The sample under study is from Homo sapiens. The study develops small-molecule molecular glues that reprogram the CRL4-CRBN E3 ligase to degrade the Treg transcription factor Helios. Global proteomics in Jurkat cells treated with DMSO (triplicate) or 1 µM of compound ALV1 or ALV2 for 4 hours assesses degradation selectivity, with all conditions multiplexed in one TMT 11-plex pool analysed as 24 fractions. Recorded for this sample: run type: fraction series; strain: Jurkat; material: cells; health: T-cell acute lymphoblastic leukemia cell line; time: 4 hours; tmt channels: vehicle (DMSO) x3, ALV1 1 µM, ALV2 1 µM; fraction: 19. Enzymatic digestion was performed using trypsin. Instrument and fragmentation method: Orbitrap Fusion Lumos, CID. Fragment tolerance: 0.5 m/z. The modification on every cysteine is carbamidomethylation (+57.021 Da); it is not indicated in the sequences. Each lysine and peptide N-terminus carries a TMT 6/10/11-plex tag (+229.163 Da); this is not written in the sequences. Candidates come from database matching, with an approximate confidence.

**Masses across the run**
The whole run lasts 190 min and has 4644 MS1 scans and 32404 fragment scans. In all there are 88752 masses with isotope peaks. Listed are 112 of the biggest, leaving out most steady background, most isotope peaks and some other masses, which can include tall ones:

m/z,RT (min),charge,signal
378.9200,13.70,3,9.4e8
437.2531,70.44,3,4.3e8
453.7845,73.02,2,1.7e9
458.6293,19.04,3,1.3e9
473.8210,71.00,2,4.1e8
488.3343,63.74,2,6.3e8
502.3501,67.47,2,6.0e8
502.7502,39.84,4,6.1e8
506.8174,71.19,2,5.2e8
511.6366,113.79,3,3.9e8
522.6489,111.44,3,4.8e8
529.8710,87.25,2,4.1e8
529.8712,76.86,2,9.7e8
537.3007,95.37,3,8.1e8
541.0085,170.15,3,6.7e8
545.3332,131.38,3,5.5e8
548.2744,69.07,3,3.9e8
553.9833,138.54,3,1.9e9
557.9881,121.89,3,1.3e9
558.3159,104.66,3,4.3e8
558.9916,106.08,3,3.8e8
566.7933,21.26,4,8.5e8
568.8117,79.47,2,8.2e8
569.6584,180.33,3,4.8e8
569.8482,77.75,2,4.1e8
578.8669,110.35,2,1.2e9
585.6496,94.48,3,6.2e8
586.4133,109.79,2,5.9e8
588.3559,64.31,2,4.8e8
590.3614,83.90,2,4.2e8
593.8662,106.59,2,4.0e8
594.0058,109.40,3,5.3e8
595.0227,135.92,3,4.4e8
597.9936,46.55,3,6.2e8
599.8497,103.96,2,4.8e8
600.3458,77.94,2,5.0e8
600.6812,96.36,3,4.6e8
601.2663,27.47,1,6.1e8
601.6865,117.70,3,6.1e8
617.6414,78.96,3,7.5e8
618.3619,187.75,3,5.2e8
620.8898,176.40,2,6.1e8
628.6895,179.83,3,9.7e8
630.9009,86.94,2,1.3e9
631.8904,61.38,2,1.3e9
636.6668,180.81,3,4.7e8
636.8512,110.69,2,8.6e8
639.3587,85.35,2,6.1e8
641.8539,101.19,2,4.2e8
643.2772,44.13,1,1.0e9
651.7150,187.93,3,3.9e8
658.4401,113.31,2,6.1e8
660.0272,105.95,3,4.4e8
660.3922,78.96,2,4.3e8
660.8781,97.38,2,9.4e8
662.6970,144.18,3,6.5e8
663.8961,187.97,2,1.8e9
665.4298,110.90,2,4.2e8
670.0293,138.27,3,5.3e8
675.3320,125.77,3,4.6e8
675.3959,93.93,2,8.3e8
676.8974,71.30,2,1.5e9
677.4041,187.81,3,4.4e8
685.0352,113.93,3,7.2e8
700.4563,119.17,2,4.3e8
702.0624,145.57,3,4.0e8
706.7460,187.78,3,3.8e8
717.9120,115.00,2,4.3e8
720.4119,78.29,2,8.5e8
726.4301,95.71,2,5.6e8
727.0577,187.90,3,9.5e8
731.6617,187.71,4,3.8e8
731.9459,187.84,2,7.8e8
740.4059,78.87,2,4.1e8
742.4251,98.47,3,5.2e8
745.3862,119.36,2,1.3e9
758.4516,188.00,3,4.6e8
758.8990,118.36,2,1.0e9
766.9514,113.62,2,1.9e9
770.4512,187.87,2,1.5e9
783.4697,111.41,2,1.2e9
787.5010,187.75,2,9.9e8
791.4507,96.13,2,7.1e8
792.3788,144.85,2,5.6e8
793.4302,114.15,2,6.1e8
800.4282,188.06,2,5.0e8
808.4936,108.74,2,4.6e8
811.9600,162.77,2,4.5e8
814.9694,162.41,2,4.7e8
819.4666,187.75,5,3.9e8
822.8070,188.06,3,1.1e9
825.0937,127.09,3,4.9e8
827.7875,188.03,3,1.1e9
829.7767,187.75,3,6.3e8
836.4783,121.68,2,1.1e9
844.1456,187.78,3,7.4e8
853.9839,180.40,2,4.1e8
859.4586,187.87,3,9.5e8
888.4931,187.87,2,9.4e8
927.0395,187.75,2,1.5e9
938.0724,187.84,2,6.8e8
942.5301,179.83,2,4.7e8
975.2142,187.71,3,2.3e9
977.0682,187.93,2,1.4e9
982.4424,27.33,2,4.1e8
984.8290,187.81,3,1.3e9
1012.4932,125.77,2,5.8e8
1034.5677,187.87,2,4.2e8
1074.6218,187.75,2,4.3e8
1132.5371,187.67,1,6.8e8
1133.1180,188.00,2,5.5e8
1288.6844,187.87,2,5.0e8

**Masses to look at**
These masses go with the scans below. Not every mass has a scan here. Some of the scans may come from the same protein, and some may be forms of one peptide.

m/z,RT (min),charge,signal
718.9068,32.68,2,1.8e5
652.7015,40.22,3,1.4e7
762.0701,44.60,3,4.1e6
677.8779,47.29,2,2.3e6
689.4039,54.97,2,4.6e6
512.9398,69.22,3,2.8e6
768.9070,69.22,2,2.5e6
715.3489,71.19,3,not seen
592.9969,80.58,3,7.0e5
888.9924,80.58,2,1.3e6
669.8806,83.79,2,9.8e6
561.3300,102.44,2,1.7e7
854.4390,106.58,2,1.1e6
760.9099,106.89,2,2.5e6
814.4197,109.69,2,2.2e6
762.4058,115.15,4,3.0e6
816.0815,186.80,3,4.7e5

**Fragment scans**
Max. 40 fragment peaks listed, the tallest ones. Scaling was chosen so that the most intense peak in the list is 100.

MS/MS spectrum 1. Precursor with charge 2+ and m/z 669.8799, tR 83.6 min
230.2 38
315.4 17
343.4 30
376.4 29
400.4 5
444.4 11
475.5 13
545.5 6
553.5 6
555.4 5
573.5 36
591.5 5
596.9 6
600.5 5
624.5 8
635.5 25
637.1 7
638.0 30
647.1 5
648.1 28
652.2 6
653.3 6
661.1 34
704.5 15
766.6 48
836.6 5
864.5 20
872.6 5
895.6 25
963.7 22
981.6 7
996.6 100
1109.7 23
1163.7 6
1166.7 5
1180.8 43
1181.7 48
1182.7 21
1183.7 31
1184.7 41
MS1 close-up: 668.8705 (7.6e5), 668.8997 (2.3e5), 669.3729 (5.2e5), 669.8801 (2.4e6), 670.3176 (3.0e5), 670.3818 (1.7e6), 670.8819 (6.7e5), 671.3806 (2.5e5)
What each peak is: 376.4 is y1, 475.5 is y2, 635.5 is y3, 766.6 is y4, 895.6 is y5, 996.6 is y6, 343.4 is b1, 444.4 is b2, 573.5 is b3, 704.5 is b4, 864.5 is b5, 963.7 is b6, 555.4 is b3-H2O, 315.4 is a1, 545.5 is a3, 836.6 is a5, 661.1 is p-H2O(2+)
First choice: ITEMCVK (very high)
Source protein: Nipped-B-like protein (NIPBL, Q6KC79)

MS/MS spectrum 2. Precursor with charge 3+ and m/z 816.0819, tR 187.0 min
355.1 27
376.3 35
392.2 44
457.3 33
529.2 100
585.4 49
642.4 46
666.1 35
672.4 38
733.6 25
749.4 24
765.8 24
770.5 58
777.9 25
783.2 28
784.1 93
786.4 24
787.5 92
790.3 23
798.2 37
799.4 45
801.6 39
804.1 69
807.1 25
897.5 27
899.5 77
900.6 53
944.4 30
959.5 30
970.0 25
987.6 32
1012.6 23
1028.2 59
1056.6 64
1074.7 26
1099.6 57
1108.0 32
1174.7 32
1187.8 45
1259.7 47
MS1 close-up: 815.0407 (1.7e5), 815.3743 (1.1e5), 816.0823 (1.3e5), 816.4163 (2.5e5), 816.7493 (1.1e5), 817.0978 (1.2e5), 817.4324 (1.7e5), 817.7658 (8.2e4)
What each peak is: 392.2 is y3, 529.2 is y4, 642.4 is y5, 770.5 is y6, 899.5 is y7, 1012.6 is y8, 1099.6 is y9, 1259.7 is y10, 944.4 is y16(2+), 672.4 is b4, 787.5 is b5, 987.6 is b7, 1074.7 is b8, 1187.8 is b9, 959.5 is b15(2+), 1028.2 is b16(2+), 1108.0 is b17(2+), 1056.6 is b8-H2O, 585.4 is b9-H2O(2+)
First choice: LTDLDLSSLCSLEQLHCGR (very high)
Source protein: PH domain leucine-rich repeat-containing protein phosphatase 2 (PHLPP2, Q6ZVD8)

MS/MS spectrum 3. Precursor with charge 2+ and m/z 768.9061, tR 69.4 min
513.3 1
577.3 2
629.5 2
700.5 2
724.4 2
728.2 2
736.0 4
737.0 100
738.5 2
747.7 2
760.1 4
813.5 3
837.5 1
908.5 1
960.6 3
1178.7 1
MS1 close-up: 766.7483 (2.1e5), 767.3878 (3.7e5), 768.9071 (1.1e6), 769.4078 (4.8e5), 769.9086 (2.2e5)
What each peak is: 577.3 is y5, 724.4 is y6, 700.5 is b5, 813.5 is b6, 960.6 is b7, 760.1 is p-H2O(2+)
First choice: EAAQAIFPSM(ox)AR (high)
Source protein: Vang-like protein 1 (VANGL1, Q8TAA9)

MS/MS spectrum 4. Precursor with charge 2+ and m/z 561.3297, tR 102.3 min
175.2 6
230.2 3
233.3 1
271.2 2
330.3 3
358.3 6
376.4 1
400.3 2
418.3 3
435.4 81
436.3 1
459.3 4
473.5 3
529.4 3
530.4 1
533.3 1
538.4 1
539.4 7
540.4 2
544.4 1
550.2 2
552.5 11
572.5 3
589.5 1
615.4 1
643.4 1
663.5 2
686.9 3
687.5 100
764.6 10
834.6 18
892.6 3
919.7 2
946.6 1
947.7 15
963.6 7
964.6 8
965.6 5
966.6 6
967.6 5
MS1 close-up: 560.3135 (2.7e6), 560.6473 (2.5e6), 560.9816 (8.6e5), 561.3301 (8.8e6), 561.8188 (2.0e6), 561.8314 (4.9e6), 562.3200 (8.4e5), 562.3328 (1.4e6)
What each peak is: 175.2 is y1, 435.4 is y3, 550.2 is y4, 663.5 is y5, 764.6 is y6, 358.3 is b1, 459.3 is b2, 572.5 is b3, 687.5 is b4, 834.6 is b5, 947.7 is b6, 271.2 is y2-NH3, 418.3 is y3-NH3, 330.3 is a1, 552.5 is p-H2O(2+), 436.3 is y3 13C
First choice: QTLDFLR (very high)
Source protein: Nipped-B-like protein (NIPBL, Q6KC79)

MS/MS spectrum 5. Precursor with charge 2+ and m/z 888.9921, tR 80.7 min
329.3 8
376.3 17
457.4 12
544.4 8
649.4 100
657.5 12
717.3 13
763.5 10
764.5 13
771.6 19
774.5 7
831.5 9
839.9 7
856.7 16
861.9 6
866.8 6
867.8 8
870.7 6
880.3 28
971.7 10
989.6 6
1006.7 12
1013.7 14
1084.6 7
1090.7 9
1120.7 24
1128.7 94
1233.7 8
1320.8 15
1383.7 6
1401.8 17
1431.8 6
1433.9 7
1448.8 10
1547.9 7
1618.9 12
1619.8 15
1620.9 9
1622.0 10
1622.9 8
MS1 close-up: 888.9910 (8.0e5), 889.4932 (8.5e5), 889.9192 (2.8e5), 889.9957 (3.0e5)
What each peak is: 376.3 is y1, 649.4 is y4, 764.5 is y5, 1006.7 is y7, 1120.7 is y8, 1233.7 is y9, 1320.8 is y10, 1448.8 is y11, 329.3 is b1, 457.4 is b2, 544.4 is b3, 657.5 is b4, 771.6 is b5, 1013.7 is b7, 1128.7 is b8, 1401.8 is b11, 989.6 is y7-NH3, 1431.8 is y11-NH3, 866.8 is b6-H2O, 1383.7 is b11-H2O, 856.7 is a6, 880.3 is p-H2O(2+)
First choice: VQSLNIEN(deam)GSEK (very high)
Source protein: Thyroid receptor-interacting protein 11 (TRIP11, Q15643)

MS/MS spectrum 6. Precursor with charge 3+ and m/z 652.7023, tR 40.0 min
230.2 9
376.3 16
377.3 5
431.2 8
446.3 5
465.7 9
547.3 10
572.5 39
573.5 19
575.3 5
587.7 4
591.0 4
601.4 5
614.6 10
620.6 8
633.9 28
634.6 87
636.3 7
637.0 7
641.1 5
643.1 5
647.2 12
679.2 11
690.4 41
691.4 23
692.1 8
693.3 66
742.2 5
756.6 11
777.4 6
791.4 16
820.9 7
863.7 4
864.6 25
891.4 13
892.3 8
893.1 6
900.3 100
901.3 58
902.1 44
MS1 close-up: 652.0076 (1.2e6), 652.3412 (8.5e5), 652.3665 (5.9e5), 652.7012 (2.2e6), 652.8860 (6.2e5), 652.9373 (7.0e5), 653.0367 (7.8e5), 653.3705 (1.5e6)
What each peak is: 376.3 is y1, 572.5 is y3, 465.7 is y4(2+), 633.9 is y7(2+), 446.3 is b2, 575.3 is b3, 690.4 is b4, 777.4 is b5, 864.6 is b6, 693.3 is b8(2+), 547.3 is y5(2+) or a3, 647.2 is p-H2O(3+), 377.3 is y1 13C, 573.5 is y3 13C
First choice: SEEDSSYKPVK (very high)
Source protein: Nipped-B-like protein (NIPBL, Q6KC79)

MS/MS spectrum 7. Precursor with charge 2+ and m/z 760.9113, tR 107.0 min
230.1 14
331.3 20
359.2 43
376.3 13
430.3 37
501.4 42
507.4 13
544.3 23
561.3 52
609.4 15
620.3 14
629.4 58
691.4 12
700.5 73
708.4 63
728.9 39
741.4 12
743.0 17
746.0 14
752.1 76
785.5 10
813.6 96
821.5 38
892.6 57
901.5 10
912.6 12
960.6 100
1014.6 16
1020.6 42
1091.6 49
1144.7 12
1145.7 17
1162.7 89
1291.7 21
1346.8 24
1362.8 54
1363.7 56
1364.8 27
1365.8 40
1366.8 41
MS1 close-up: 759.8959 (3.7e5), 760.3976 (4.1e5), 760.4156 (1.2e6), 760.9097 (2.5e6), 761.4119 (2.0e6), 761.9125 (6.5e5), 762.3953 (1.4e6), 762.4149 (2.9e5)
Relative to scan 3, this peptide measures about 15.99 Da lighter. Shared peaks include that scan's b5, b6 and b7. Moved by the same mass: that scan's y5 to 561.3, y6 to 708.4.
What each peak is: 561.3 is y5, 708.4 is y6, 821.5 is y7, 892.6 is y8, 1020.6 is y9, 1091.6 is y10, 1162.7 is y11, 359.2 is b1, 430.3 is b2, 501.4 is b3, 629.4 is b4, 700.5 is b5, 813.6 is b6, 960.6 is b7, 1144.7 is b9, 1346.8 is b11, 544.3 is y5-NH3, 691.4 is y6-NH3, 1145.7 is y11-NH3, 331.3 is a1, 752.1 is p-H2O(2+)
First choice: EAAQAIFPSMAR (very high)
Source protein: Vang-like protein 1 (VANGL1, Q8TAA9)

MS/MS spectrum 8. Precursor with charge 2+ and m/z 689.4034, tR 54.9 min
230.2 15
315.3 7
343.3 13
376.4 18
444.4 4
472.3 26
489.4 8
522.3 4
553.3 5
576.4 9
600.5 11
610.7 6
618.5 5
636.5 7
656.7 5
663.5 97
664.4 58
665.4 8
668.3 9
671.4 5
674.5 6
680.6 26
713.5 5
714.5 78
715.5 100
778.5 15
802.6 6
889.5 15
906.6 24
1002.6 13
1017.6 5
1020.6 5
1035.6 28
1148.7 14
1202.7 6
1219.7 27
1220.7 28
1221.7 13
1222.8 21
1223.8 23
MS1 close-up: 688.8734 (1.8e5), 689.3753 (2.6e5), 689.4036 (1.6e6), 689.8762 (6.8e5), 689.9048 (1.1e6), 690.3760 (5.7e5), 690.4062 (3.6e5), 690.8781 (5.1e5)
What each peak is: 376.4 is y1, 489.4 is y2, 576.4 is y3, 663.5 is y4, 778.5 is y5, 906.6 is y6, 1035.6 is y7, 343.3 is b1, 472.3 is b2, 600.5 is b3, 715.5 is b4, 802.6 is b5, 889.5 is b6, 1002.6 is b7, 1017.6 is y7-H2O, 315.3 is a1, 444.4 is a2, 680.6 is p-H2O(2+)
First choice: LEQDSSLK (very high)
Source protein: Putative ribosome-binding factor A, mitochondrial (RBFA, Q8N0V3)

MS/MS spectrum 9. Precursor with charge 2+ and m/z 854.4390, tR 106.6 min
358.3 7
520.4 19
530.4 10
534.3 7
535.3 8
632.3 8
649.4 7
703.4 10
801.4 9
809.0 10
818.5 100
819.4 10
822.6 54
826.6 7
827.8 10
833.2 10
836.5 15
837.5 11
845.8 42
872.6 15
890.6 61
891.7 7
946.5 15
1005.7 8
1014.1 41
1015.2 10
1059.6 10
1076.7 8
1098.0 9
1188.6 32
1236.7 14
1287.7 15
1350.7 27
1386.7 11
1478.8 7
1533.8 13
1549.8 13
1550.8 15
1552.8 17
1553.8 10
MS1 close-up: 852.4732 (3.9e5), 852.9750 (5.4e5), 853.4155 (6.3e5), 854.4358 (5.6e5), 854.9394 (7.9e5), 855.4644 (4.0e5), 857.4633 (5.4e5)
What each peak is: 520.4 is y4, 649.4 is y5, 890.6 is y7, 1005.7 is y8, 1076.7 is y9, 1236.7 is y10, 1350.7 is y11, 358.3 is b1, 632.3 is b3, 703.4 is b4, 818.5 is b5, 946.5 is b6, 1059.6 is b7, 1188.6 is b8, 1287.7 is b9, 1386.7 is b10, 1533.8 is b11, 872.6 is y7-H2O, 801.4 is b5-NH3, 845.8 is p-H2O(2+), 819.4 is b5 13C, 891.7 is y7 13C
First choice: QNCADQIEVVFR (very high)
Source protein: Large ribosomal subunit protein mL65 (MRPS30, Q9NP92)

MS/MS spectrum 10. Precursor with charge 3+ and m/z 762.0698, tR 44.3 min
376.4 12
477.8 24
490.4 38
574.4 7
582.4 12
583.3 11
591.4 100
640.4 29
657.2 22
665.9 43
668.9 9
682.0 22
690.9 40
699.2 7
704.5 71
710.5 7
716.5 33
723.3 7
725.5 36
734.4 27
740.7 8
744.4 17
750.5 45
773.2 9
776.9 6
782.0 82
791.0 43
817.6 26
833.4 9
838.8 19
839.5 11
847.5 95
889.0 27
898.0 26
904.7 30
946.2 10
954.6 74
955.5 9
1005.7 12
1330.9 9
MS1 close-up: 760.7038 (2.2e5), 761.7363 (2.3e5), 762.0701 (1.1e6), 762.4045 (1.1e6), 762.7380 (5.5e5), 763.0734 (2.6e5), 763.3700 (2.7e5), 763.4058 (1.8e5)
What each peak is: 376.4 is y1, 490.4 is y2, 591.4 is y3, 704.5 is y4, 817.6 is y5, 904.7 is y6, 1005.7 is y7, 1330.9 is y10, 665.9 is y10(2+), 723.3 is y11(2+), 582.4 is b3, 710.5 is b4, 839.5 is b5, 954.6 is b6, 477.8 is b6(2+), 640.4 is b9(2+), 690.9 is b10(2+), 734.4 is b11(2+), 791.0 is b12(2+), 847.5 is b13(2+), 898.0 is b14(2+), 682.0 is b10-H2O(2+), 725.5 is b11-H2O(2+), 782.0 is b12-H2O(2+), 889.0 is b14-H2O(2+), 946.2 is b15-H2O(2+), 657.2 is y10-H2O(2+) or y15(3+), 955.5 is b6 13C
First choice: SQHQEDPNNTSLLTNK (very high)
Source protein: Nipped-B-like protein (NIPBL, Q6KC79)

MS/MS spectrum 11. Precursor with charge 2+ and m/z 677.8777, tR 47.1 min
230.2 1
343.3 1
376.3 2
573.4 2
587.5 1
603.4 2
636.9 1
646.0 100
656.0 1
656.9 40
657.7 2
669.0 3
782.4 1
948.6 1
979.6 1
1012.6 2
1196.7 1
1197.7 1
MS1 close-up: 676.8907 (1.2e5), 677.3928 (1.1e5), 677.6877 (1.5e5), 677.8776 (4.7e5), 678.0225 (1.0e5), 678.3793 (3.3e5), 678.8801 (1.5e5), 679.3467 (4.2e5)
Compared with scan 1, the neutral mass is about 16.00 Da heavier. The peaks in common include scan 1's b1, b3 and y1. Shifted by that mass: scan 1's b6 to 979.6, y6 to 1012.6.
What each peak is: 376.3 is y1, 1012.6 is y6, 343.3 is b1, 573.4 is b3, 979.6 is b6, 669.0 is p-H2O(2+)
First choice: ITEM(ox)CVK (high)
Source protein: Nipped-B-like protein (NIPBL, Q6KC79)

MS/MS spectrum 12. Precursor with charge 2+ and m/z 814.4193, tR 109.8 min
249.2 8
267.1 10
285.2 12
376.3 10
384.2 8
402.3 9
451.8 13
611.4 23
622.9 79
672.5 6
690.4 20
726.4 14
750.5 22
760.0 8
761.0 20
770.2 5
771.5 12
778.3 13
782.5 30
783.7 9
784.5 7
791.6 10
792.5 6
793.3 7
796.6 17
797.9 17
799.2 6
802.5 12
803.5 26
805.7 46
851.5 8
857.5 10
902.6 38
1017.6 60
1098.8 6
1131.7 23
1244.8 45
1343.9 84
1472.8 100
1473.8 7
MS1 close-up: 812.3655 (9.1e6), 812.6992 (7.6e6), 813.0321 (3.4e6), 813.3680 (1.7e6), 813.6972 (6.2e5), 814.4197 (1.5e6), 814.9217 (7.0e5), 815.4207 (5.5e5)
What each peak is: 285.2 is y2, 384.2 is y3, 611.4 is y5, 726.4 is y6, 690.4 is b4, 803.5 is b5, 902.6 is b6, 1017.6 is b7, 1131.7 is b8, 1244.8 is b9, 1343.9 is b10, 1472.8 is b11, 267.1 is y2-H2O, 672.5 is b4-H2O, 805.7 is p-H2O(2+), 1473.8 is b11 13C
First choice: ACTQLVDNLVEH (very high)
Source protein: Nipped-B-like protein (NIPBL, Q6KC79)

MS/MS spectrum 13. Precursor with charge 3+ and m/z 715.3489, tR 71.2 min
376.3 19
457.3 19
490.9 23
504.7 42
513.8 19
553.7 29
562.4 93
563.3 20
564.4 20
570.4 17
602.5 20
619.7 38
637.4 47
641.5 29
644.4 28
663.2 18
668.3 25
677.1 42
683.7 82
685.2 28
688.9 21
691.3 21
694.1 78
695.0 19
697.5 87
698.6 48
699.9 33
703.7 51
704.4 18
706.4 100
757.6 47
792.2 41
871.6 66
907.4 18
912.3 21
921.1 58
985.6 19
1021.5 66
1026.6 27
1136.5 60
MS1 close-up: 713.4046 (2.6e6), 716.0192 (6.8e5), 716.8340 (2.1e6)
What each peak is: 562.4 is y4, 691.3 is y5, 907.4 is y7, 1021.5 is y8, 1136.5 is y9, 637.4 is y10(2+), 694.1 is y11(2+), 644.4 is b4, 757.6 is b5, 871.6 is b6, 619.7 is b9(2+), 677.1 is b10(2+), 921.1 is b14(2+), 985.6 is b15(2+), 792.2 is b12(2+) or y6, 563.3 is y4 13C
First choice: LSTLLNHN(deam)NDTEEEER (high); else LSTLLNHNN(deam)DTEEEER (very low)
Localization is not certain.
Source protein: Nipped-B-like protein (NIPBL, Q6KC79)

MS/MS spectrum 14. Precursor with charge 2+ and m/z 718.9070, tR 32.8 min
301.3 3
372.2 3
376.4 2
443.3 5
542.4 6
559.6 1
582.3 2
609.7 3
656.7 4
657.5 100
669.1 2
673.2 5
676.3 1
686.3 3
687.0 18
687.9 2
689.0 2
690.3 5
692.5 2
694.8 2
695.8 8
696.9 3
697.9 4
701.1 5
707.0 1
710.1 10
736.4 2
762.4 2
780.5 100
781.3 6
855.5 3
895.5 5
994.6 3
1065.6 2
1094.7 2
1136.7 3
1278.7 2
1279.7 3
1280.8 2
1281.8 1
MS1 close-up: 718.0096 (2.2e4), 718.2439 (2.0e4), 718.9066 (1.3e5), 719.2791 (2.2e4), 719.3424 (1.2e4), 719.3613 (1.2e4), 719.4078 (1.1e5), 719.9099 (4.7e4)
What each peak is: 582.3 is y6, 780.5 is y8, 895.5 is y9, 994.6 is y10, 1136.7 is y12, 301.3 is b1, 372.2 is b2, 443.3 is b3, 542.4 is b4, 657.5 is b5, 855.5 is b7, 1094.7 is b10, 762.4 is y8-H2O, 736.4 is b6-H2O, 710.1 is p-H2O(2+), 781.3 is y8 13C
First choice: AAAVDPTPAAPAR (very high)
Source protein: Alpha-tubulin N-acetyltransferase 1 (ATAT1, Q5SQI0)

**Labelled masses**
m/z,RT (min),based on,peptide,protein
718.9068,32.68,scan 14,AAAVDPTPAAPAR,ATAT1
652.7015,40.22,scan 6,SEEDSSYKPVK,NIPBL
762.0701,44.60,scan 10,SQHQEDPNNTSLLTNK,NIPBL
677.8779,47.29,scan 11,ITEM(ox)CVK,NIPBL
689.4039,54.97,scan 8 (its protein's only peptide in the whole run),LEQDSSLK,RBFA (rests on one peptide)
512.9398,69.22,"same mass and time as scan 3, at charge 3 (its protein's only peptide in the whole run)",EAAQAIFPSM(ox)AR,VANGL1 (rests on one peptide)
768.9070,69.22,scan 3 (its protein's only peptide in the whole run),EAAQAIFPSM(ox)AR,VANGL1 (rests on one peptide)
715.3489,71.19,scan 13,LSTLLNHN(deam)NDTEEEER (site uncertain),NIPBL
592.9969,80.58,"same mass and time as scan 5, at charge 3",VQSLNIEN(deam)GSEK,TRIP11
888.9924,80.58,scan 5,VQSLNIEN(deam)GSEK,TRIP11
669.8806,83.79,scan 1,ITEMCVK,NIPBL
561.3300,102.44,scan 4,QTLDFLR,NIPBL
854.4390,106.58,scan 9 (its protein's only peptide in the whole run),QNCADQIEVVFR,MRPS30 (rests on one peptide)
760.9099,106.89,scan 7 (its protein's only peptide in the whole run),EAAQAIFPSMAR,VANGL1 (rests on one peptide)
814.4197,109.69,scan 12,ACTQLVDNLVEH,NIPBL
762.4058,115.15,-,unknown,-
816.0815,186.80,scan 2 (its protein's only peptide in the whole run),LTDLDLSSLCSLEQLHCGR,PHLPP2 (rests on one peptide)

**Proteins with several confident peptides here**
- Scans 1, 4, 6, 10, 11, 12 and 13: 6 peptides of Nipped-B-like protein (NIPBL, Q6KC79). These scans cover residues 1279-1294, 1885-1891, 1958-1968, 1970-1981, 2122-2137 and 2592-2598 of its 2804 residues.